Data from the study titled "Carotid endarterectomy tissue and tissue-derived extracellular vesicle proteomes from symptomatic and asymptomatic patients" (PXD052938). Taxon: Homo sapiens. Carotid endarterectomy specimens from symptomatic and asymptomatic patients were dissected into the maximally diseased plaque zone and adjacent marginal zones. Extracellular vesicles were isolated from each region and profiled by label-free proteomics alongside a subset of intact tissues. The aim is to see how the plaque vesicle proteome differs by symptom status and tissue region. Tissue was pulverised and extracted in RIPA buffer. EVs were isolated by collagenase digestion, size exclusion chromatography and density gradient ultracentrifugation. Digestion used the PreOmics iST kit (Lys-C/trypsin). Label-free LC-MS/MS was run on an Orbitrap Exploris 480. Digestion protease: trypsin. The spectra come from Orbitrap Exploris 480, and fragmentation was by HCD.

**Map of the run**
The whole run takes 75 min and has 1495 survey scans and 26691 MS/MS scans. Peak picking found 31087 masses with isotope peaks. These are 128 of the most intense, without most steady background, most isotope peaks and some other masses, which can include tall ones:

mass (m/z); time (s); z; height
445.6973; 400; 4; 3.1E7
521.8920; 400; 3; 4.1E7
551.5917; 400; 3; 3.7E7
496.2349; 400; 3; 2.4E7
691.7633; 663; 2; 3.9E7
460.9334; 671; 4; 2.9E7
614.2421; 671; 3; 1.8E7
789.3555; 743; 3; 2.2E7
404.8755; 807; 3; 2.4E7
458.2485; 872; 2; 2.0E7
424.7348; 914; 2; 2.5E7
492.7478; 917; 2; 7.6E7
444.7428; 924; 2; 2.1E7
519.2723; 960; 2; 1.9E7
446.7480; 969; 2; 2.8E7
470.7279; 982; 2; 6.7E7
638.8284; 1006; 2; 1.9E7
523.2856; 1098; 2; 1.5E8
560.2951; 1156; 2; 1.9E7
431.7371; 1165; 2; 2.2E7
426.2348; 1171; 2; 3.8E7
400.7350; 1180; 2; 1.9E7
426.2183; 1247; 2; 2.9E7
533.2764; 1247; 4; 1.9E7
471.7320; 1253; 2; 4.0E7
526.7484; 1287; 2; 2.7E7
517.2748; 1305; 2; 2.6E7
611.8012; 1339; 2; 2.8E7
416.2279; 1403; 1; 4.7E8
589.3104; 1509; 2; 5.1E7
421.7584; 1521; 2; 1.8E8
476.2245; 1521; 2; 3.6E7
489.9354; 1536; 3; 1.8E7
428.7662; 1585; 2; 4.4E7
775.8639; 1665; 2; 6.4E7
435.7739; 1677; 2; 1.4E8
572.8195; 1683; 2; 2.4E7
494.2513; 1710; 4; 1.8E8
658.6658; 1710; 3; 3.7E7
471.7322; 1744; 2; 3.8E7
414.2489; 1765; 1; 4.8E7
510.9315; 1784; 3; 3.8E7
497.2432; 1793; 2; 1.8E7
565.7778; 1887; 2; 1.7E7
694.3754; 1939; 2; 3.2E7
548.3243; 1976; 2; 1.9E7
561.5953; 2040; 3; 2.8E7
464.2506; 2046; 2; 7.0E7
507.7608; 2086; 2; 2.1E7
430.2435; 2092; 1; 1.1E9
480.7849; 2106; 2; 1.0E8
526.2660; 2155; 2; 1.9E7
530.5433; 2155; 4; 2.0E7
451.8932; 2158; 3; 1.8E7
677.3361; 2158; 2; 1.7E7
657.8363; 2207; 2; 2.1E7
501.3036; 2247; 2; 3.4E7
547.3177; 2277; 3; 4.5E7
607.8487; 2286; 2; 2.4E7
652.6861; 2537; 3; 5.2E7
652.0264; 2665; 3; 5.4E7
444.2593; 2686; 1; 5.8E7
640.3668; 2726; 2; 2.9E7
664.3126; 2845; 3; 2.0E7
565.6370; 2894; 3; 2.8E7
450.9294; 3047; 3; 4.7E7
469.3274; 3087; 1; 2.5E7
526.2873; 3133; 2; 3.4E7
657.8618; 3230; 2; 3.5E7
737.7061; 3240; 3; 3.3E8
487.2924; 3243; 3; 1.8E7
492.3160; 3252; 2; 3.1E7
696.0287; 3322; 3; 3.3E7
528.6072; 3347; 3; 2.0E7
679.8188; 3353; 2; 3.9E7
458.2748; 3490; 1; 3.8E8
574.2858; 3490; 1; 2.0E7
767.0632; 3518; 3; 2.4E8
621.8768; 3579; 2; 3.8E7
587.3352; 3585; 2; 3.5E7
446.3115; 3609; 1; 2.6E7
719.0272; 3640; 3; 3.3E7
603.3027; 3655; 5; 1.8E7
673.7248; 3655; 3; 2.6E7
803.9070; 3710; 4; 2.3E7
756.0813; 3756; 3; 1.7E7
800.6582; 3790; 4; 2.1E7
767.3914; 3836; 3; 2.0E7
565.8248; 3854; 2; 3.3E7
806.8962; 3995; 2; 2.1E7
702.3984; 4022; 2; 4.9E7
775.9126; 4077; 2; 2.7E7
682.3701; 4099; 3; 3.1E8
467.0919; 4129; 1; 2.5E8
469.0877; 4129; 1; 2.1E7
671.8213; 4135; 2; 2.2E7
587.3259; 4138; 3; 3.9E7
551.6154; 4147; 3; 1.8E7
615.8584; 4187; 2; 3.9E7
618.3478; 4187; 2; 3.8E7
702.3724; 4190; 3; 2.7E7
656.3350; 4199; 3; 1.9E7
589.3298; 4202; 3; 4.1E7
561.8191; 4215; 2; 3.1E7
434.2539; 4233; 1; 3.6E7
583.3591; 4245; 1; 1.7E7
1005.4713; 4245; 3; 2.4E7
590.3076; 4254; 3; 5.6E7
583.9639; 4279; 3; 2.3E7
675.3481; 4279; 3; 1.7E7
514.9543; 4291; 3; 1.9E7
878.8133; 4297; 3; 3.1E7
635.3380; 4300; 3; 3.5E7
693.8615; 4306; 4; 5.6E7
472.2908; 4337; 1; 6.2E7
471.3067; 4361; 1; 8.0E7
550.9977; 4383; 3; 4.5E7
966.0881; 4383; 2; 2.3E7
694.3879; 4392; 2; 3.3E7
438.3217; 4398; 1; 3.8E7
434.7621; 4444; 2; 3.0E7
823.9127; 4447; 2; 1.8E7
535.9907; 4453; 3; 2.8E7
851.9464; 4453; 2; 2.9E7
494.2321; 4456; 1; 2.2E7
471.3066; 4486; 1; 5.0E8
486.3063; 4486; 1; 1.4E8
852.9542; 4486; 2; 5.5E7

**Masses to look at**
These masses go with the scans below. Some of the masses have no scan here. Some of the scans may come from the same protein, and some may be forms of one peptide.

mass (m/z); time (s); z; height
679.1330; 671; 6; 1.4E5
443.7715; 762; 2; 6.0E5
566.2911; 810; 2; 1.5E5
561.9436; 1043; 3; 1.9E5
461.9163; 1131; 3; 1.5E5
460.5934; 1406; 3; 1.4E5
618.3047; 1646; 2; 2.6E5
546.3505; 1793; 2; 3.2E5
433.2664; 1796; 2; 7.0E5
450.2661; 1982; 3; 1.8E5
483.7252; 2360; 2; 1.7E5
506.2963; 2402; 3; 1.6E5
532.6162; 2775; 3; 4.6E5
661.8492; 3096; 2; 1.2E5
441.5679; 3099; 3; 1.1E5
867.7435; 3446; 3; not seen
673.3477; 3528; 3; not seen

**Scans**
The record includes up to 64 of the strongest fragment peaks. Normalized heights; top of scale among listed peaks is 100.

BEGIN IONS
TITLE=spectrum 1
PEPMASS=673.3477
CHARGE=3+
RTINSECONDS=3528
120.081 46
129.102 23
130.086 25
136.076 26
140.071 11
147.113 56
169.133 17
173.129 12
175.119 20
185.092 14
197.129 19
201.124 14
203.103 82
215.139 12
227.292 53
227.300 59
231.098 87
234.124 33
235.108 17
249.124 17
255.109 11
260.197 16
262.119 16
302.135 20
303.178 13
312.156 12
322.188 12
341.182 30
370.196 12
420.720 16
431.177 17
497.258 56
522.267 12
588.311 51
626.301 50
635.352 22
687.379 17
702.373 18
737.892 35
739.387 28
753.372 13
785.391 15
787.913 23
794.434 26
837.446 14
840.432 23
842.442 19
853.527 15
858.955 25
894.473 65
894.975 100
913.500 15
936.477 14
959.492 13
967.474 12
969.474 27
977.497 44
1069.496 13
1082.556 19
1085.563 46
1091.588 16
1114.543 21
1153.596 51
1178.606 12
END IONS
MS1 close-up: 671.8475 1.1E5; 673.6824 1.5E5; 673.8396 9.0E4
Candidate: TEAEIAHIALETLEGHQR
Chance of being right: 99%
Peak labels: 894.975 is y16++ iso1, 231.098 is b2, 203.103 is a2, 894.473 is y16++, 497.258 is y4, 1153.596 is y10, 626.301 is y5, 737.892 is y13++, 739.387 is y6, 969.474 is y8, 794.434 is y14++, 858.955 is y15++, 840.432 is y7, 302.135 is b3, 175.119 is y1, 1082.556 is y9, 197.129 is int. TL-H2O, 702.373 is y12++, 431.177 is b4, 420.720 is y7++, 936.477 is b9, 303.178 is y2, 370.196 is y6++, 322.188 is int. IAH, 215.139 is int. TL, 1178.606 is b11

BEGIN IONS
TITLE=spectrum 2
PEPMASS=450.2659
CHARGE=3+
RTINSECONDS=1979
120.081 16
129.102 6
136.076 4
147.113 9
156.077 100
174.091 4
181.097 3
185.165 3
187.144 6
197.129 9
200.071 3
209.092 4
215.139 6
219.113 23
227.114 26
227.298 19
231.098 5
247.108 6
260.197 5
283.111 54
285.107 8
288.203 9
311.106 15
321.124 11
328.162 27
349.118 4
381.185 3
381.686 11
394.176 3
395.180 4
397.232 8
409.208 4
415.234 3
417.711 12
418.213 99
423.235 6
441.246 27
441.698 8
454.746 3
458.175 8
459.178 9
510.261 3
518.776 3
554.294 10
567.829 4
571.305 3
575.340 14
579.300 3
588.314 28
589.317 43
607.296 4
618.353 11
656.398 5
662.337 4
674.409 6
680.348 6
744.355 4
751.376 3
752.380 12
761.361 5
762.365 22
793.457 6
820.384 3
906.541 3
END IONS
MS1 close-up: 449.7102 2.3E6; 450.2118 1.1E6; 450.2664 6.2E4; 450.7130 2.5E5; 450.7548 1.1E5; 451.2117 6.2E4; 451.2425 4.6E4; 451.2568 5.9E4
Candidate: ITEVIHGEPIIK
Chance of being right: 90%
Peak labels: 618.353 is y11++, 197.129 is b2-H2O, 147.113 is y1, 397.232 is y7++, 793.457 is y7, 187.144 is y3++, 215.139 is b2, 129.102 is y1-H2O, 656.398 is y6, 260.197 is y2, 567.829 is y10++, 906.541 is y8

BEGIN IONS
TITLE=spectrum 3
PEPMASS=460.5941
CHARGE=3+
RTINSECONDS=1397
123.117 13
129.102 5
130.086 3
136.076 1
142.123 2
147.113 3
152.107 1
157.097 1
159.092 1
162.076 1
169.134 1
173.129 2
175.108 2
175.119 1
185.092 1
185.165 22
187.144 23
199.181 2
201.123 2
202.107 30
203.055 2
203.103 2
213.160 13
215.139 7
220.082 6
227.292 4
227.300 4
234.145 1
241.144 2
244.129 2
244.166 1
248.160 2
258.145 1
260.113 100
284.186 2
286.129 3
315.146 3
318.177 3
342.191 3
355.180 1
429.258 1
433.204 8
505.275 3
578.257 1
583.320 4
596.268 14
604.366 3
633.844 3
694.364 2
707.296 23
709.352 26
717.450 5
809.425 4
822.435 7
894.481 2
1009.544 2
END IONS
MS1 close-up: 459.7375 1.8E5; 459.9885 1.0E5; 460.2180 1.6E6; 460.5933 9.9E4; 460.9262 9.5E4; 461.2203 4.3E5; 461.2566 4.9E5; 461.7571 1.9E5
Candidate: LTGVSISQVNHKP
Chance of being right: 65%
Could also be: none of these (confidence 35%)
Peak labels: 187.144 is a2, 215.139 is b2, 583.320 is y11++, 809.425 is y7, 505.275 is y9++, 633.844 is y12++, 1009.544 is y9, 244.166 is y2

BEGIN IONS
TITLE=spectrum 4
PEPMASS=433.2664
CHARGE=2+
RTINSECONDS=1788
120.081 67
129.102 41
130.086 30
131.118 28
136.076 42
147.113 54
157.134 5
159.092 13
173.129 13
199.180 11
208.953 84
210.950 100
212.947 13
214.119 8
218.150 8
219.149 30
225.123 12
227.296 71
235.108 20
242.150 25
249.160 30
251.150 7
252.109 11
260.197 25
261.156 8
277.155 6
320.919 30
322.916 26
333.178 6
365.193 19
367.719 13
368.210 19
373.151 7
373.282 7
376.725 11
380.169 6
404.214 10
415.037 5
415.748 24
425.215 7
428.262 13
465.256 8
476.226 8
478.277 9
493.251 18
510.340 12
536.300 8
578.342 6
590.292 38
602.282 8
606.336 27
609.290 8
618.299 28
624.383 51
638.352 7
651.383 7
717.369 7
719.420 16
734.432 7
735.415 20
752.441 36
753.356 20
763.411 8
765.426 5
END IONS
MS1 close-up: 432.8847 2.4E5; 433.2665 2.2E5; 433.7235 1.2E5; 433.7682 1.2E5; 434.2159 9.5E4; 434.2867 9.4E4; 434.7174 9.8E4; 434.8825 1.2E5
Candidate: LQNHILK
Chance of being right: 99%
Peak labels: 147.113 is y1, 624.383 is y5, 129.102 is y1-H2O, 752.441 is y6, 130.086 is y1-NH3, 606.336 is b5, 242.150 is b2, 260.197 is y2, 735.415 is y6-NH3, 365.193 is int. NHI, 368.210 is y6-NH3++, 493.251 is b4, 719.420 is b6, 225.123 is b2-NH3, 510.340 is y4, 376.725 is y6++, 478.277 is int. NHIL, 476.226 is b4-NH3, 465.256 is a4, 373.282 is y3, 578.342 is a5, 380.169 is int. QNH

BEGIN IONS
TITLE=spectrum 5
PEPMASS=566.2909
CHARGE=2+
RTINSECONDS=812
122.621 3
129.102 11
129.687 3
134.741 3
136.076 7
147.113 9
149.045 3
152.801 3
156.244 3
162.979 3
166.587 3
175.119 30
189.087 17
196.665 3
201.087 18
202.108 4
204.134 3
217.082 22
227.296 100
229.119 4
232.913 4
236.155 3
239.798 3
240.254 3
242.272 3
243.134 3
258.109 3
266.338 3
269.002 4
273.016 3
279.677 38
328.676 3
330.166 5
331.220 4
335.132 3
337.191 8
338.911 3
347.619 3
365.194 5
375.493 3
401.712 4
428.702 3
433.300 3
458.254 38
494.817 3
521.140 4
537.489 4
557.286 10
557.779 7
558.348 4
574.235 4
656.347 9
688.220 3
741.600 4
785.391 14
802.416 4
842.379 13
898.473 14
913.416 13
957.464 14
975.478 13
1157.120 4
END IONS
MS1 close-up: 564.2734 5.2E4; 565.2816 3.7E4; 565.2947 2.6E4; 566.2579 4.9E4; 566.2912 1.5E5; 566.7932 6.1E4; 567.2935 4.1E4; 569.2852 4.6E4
Candidate: SELEDNIRR
Chance of being right: 98%
Peak labels: 279.677 is y4++, 458.254 is y7++, 175.119 is y1, 217.082 is b2, 189.087 is a2, 957.464 is b8, 898.473 is y7-NH3, 785.391 is y6-NH3, 557.286 is precursor-H2O++, 656.347 is y5-NH3, 337.191 is y5++, 557.779 is precursor-NH3++, 330.166 is b3, 558.348 is y4, 574.235 is b5, 401.712 is y6++, 331.220 is y2, 802.416 is y6, 328.676 is y5-NH3++, 243.134 is int. EL

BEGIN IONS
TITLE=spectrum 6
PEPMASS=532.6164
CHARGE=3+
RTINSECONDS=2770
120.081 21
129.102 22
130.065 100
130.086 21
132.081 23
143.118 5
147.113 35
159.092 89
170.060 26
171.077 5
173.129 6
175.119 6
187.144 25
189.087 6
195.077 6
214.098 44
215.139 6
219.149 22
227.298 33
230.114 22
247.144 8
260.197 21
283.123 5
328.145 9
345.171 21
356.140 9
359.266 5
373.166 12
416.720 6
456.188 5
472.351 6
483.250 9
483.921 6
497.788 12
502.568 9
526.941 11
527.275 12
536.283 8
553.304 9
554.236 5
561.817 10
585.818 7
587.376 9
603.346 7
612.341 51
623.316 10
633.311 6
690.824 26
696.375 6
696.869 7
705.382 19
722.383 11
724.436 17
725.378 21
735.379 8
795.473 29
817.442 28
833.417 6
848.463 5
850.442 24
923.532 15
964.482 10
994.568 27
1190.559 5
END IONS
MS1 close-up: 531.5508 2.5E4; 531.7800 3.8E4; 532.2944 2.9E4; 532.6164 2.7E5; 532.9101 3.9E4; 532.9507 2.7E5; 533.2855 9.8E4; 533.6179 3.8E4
Candidate: WWTQAQAHDLVIK
Chance of being right: 99%
Peak labels: 159.092 is immonium W, 612.341 is y11++, 147.113 is y1, 795.473 is y7, 994.568 is y9, 129.102 is y1-H2O, 230.114 is int. TQ, 345.171 is a2, 130.086 is y1-NH3, 260.197 is y2, 705.382 is y12++, 724.436 is y6, 923.532 is y8, 497.788 is y9++, 527.275 is precursor-NH3+++ iso1, 373.166 is b2, 526.941 is precursor-NH3+++, 561.817 is y10++, 587.376 is y5, 553.304 is y10-NH3++, 696.869 is y12-NH3++, 472.351 is y4, 696.375 is y12-H2O++, 554.236 is b9-NH3++, 359.266 is y3

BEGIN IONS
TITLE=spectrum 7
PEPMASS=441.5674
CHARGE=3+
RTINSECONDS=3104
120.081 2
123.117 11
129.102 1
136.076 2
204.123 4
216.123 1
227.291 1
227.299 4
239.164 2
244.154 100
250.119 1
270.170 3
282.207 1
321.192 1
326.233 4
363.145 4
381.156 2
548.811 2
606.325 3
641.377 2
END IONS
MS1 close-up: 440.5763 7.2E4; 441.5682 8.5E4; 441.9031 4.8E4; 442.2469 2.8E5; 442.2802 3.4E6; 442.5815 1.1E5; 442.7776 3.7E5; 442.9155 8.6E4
Candidate: NYGVTFPIFHK
Chance of being right: 60%
Could also be: none of these (confidence 40%)
Peak labels: 641.377 is y5, 120.081 is immonium F, 136.076 is immonium Y, 250.119 is a2, 129.102 is y1-H2O, 321.192 is y5++, 216.123 is y3++

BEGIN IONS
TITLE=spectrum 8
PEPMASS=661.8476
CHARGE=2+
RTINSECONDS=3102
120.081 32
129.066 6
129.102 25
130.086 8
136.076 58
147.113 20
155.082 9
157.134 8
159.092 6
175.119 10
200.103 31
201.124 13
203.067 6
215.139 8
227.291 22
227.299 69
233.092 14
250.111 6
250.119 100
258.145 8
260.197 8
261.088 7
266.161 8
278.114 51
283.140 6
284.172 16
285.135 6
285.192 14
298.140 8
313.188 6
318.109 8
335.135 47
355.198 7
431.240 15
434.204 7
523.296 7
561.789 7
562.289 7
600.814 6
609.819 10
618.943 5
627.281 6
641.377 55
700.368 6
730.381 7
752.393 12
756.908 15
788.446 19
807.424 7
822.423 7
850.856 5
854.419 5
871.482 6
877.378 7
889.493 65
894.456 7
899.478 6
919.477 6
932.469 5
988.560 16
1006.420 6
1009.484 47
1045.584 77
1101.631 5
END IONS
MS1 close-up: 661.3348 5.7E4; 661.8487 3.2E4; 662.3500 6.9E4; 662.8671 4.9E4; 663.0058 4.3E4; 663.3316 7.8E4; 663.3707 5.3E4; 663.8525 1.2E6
Candidate: NYGVTFPIFHK
Chance of being right: 99%
Peak labels: 250.119 is a2, 1045.584 is y9, 889.493 is y7, 136.076 is immonium Y, 641.377 is y5, 278.114 is b2, 335.135 is b3, 120.081 is immonium F, 129.102 is y1-H2O, 147.113 is y1, 788.446 is y6, 284.172 is y2, 988.560 is y8, 431.240 is y3, 201.124 is int. VT, 266.161 is y2-H2O, 318.109 is b3-NH3, 130.086 is y1-NH3, 258.145 is int. GVT, 434.204 is b4, 523.296 is y9++, 261.088 is b2-NH3, 871.482 is y7-H2O, 285.135 is int. FH

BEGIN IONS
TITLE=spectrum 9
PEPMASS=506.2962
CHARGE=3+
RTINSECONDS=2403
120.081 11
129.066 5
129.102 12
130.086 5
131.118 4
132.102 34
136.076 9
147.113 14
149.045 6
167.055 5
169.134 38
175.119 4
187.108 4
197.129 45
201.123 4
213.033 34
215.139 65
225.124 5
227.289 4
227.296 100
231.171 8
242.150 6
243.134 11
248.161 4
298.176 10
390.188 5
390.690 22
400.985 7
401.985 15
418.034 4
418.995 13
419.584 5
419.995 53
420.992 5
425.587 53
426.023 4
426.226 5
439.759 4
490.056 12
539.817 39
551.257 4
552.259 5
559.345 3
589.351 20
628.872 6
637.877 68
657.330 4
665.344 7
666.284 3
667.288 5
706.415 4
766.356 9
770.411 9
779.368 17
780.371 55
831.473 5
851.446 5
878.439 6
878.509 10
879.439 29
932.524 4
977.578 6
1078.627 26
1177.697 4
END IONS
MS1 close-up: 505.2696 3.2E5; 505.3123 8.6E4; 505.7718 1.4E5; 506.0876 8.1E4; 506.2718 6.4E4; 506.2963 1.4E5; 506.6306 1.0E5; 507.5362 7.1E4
Candidate: EIPVTVYRPTLTK
Chance of being right: 99%
Peak labels: 637.877 is y11++, 215.139 is a2, 425.587 is y11+++, 539.817 is y9++, 1078.627 is y9, 589.351 is y10++, 147.113 is y1, 129.102 is y1-H2O, 243.134 is b2, 878.509 is y7, 298.176 is int. PVT, 136.076 is immonium Y, 628.872 is y11-H2O++, 977.578 is y8, 130.086 is y1-NH3, 225.124 is b2-H2O, 1177.697 is y10, 439.759 is y7++, 248.161 is y2, 559.345 is y5

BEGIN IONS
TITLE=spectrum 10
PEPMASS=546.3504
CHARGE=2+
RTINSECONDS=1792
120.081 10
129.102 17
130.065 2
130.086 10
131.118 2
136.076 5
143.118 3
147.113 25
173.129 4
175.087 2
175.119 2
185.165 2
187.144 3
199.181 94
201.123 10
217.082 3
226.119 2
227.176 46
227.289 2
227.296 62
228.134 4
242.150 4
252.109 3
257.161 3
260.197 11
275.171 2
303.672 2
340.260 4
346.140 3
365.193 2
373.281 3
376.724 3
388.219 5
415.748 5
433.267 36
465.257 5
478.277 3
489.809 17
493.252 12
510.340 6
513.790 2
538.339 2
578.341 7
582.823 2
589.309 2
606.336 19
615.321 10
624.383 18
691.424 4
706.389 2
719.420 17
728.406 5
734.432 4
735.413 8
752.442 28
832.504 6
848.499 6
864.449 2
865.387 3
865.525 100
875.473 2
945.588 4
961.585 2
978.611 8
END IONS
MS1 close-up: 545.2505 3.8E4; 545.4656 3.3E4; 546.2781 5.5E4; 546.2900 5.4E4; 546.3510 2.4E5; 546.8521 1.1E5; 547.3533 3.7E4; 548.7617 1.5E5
Relative to scan 4, the neutral mass is about 226.17 Da heavier. The peaks in common include scan 4's y1, y2, y3, y4, y5, y6 and y6++. Shifted by that mass: scan 4's b4 to 719.420 (b6 here), b5 to 832.504 (b7 here), b6 to 945.588 (b8 here).
Candidate: LILQNHILK
Chance of being right: 99%
Peak labels: 865.525 is y7, 199.181 is a2, 227.176 is b2, 433.267 is y7++, 752.442 is y6, 147.113 is y1, 624.383 is y5, 489.809 is y8++, 719.420 is b6, 129.102 is y1-H2O, 493.252 is int. LQNH, 260.197 is y2, 130.086 is y1-NH3, 735.413 is y6-NH3, 978.611 is y8, 848.499 is y7-NH3, 510.340 is y4, 832.504 is b7, 242.150 is int. LQ, 945.588 is b8, 691.424 is a6, 340.260 is b3, 373.281 is y3, 376.724 is y6++, 252.109 is int. NH, 478.277 is int. NHIL, 365.193 is int. NHI, 961.585 is y8-NH3

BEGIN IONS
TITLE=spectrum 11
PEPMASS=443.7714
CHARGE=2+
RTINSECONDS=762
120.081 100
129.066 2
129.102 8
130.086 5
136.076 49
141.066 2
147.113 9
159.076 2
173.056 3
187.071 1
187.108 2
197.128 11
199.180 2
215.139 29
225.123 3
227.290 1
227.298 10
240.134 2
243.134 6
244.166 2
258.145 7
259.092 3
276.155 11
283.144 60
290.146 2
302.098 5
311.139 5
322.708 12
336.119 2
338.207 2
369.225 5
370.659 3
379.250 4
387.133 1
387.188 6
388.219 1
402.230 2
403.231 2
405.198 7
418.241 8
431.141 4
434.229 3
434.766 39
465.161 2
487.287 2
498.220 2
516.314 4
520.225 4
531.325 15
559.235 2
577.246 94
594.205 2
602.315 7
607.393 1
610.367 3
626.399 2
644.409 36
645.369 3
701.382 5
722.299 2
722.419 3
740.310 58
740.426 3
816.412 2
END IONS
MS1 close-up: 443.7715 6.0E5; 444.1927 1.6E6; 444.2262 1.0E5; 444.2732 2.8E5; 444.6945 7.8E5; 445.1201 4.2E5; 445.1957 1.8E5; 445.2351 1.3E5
Candidate: EILIRDK
Chance of being right: 99%
Peak labels: 434.766 is precursor-H2O++, 644.409 is y5, 215.139 is a2, 531.325 is y4, 322.708 is y5++, 147.113 is y1, 418.241 is y3, 129.102 is y1-H2O, 243.134 is b2, 130.086 is y1-NH3, 379.250 is y6++, 225.123 is b2-H2O, 722.419 is b6-H2O, 740.426 is b6, 626.399 is y5-H2O, 338.207 is b3-H2O, 607.393 is b5-H2O
Probably mixed in: ADVDVSGPK, 2+, precursor 444.23. Ions: 187.071 is b2, 244.166 is y2, 388.219 is y4, 487.287 is y5, 602.315 is y6, 701.382 is y7, 816.412 is y8

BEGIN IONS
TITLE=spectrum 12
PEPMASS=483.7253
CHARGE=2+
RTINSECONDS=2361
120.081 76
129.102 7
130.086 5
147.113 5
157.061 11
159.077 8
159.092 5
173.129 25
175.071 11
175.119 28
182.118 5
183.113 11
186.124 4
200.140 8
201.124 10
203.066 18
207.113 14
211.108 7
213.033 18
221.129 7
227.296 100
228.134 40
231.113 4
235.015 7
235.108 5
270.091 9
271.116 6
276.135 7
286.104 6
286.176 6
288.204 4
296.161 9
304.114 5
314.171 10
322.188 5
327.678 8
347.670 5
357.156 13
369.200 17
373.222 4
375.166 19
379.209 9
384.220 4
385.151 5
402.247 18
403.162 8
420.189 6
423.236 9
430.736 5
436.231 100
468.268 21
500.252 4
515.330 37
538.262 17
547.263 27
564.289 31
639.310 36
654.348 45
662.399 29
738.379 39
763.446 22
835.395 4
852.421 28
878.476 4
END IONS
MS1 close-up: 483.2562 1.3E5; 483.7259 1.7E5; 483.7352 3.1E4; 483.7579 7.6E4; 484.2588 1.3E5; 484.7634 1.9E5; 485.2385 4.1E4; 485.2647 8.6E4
Candidate: [Gln->pyro-Glu]-QGSFQGGFR
Chance of being right: 99%
Peak labels: 436.231 is y4, 120.081 is immonium F, 564.289 is y5, 175.119 is y1, 547.263 is y5-NH3, 375.166 is a4, 379.209 is y3, 403.162 is b4, 420.189 is int. GSFQ, 385.151 is b4-H2O, 322.188 is y2, 347.670 is y6-NH3++
Probably mixed in: SDTFINLR, 2+, precursor 483.26. Ions: 203.066 is b2, 288.204 is y2, 304.114 is b3, 402.247 is y3, 515.330 is y4, 662.399 is y5, 763.446 is y6, 878.476 is y7

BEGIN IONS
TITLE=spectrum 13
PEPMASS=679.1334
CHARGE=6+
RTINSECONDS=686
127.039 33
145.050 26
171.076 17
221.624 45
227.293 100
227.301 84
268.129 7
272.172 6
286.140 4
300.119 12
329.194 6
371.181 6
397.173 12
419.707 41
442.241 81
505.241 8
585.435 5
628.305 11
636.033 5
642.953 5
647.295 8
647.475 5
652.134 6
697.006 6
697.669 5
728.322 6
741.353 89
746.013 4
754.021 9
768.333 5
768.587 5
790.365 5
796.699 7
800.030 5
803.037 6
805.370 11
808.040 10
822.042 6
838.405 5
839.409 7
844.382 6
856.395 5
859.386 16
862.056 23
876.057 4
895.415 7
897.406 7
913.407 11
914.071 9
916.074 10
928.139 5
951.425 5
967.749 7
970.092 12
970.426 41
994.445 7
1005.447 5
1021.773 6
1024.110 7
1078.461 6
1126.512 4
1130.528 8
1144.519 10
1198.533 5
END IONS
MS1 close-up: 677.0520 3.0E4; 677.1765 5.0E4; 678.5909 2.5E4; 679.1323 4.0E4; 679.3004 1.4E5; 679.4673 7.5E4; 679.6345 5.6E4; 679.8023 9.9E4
Candidate: unknown

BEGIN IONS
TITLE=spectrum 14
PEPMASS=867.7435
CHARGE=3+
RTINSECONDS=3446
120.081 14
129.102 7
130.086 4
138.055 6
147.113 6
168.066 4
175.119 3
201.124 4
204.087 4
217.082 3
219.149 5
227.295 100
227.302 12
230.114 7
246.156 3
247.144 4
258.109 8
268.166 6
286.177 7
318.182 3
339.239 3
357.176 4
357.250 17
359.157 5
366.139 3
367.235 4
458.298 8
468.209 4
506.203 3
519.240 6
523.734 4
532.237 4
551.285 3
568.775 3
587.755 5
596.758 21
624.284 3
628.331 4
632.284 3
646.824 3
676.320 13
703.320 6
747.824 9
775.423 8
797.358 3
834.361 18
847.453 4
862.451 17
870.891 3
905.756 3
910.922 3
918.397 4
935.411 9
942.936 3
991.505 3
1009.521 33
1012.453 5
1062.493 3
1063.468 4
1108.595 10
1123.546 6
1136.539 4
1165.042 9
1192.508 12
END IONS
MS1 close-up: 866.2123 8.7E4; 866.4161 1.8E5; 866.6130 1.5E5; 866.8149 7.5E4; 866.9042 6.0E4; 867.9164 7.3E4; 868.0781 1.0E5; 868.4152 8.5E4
Candidate: ARM[Oxidation]QEAMTQEVSDVFSDTTTPIK
Chance of being right: 99%
Peak labels: 1009.521 is y9, 596.758 is b10++, 834.361 is b7, 862.451 is y8, 357.250 is y3, 120.081 is immonium F, 1192.508 is b10, 1108.595 is y10, 935.411 is b8, 775.423 is y7, 258.109 is int. QE, 458.298 is y4, 129.102 is y1-H2O, 230.114 is int. TQ, 703.320 is b6, 147.113 is y1, 359.157 is int. TQE, 587.755 is b10-H2O++, 219.149 is int. VF-CO, 357.176 is int. QEV, 532.237 is b9++, 130.086 is y1-NH3, 468.209 is b8++, 247.144 is int. VF, 1063.468 is b9, 339.239 is y3-H2O, 632.284 is b5, 991.505 is y9-H2O, 217.082 is int. DT, 646.824 is y12-H2O++

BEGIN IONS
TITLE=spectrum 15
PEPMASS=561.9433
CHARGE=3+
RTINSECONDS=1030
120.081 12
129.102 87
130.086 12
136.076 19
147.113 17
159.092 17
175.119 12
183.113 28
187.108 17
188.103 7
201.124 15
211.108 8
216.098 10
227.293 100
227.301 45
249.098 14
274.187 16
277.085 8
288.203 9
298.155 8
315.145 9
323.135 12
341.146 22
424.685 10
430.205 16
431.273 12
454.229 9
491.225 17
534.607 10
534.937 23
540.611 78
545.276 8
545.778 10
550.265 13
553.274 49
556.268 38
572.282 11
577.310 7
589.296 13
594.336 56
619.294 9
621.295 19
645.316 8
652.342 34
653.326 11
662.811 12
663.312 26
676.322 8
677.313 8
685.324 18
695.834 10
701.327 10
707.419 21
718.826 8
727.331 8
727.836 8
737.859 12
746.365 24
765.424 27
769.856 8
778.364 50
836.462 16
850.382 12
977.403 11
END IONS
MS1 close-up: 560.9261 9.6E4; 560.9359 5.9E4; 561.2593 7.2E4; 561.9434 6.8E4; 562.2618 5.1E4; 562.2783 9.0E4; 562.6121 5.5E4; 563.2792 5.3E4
Candidate: KWQEEM[Oxidation]ELYRQK
Chance of being right: 99%
Peak labels: 129.102 is y1-H2O, 540.611 is precursor-CH4SO+++, 594.336 is y4, 778.364 is y11++, 556.268 is precursor-NH3+++, 746.365 is y11-CH4SO++, 707.419 is y5, 136.076 is immonium Y, 621.295 is y9++, 685.324 is y10++, 159.092 is immonium W, 147.113 is y1, 836.462 is y6, 589.296 is y9-CH4SO++, 130.086 is y1-NH3, 431.273 is y3, 653.326 is y10-CH4SO++, 977.403 is b7, 572.282 is b4, 701.327 is b5, 424.685 is b6++, 298.155 is b2-NH3, 676.322 is y10-H2O++, 769.856 is y11-NH3++, 577.310 is y4-NH3

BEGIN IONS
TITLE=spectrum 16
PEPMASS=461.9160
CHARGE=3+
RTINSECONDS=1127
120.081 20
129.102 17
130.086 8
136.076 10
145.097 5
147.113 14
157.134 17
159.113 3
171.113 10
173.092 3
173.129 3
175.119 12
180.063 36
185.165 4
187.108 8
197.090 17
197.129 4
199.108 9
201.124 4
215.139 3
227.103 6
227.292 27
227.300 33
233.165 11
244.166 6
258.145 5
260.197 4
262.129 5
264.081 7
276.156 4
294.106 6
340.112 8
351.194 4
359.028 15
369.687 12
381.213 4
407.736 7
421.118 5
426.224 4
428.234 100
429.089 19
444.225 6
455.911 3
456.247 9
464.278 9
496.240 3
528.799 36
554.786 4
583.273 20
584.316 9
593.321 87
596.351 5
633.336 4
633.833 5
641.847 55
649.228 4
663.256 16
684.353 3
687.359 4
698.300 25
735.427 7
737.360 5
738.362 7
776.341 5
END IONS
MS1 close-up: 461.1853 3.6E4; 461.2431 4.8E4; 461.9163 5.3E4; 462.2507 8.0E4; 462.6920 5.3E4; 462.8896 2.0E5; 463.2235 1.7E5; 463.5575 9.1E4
Candidate: TPEELLRQNQR
Chance of being right: 99%
Peak labels: 428.234 is y10+++, 593.321 is y9++, 641.847 is y10++, 528.799 is y8++, 175.119 is y1, 171.113 is a2, 199.108 is b2, 584.316 is y9-H2O++, 464.278 is y7++, 407.736 is y6++, 633.833 is y10-NH3++ iso1, 633.336 is y10-NH3++, 351.194 is y5++, 455.911 is precursor-H2O+++, 684.353 is y5-NH3

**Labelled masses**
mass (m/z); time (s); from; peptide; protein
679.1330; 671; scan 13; not assigned; -
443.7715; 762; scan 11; EILIRDK; POSTN
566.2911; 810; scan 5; SELEDNIRR; APOL1
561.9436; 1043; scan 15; KWQEEM[Oxidation]ELYRQK; APOA1
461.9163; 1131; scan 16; TPEELLRQNQR; CHMP2A
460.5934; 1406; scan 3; LTGVSISQVNHKP (uncertain); FLOT1, if the peptide is right
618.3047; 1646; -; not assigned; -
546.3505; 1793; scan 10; LILQNHILK; POSTN
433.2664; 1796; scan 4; LQNHILK; POSTN
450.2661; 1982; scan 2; ITEVIHGEPIIK; POSTN
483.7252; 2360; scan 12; [Gln->pyro-Glu]-QGSFQGGFR; C4A (or a close relative)
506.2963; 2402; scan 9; EIPVTVYRPTLTK; a variant or close relative of POSTN
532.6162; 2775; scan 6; WWTQAQAHDLVIK; APOL1
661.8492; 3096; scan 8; NYGVTFPIFHK; GPX8
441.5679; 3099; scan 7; NYGVTFPIFHK (uncertain); GPX8, if the peptide is right
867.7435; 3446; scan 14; ARM[Oxidation]QEAMTQEVSDVFSDTTTPIK; VCL
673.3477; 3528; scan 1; TEAEIAHIALETLEGHQR; FLOT1

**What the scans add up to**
- Scans 2, 4, 9, 10 and 11: 5 peptides of Periostin (POSTN, Q15063) or of its close relatives.
- Scans 5 and 6: 2 peptides of Apolipoprotein L1 (APOL1, O14791). These scans cover residues 149-157 and 234-246 of its 398 residues.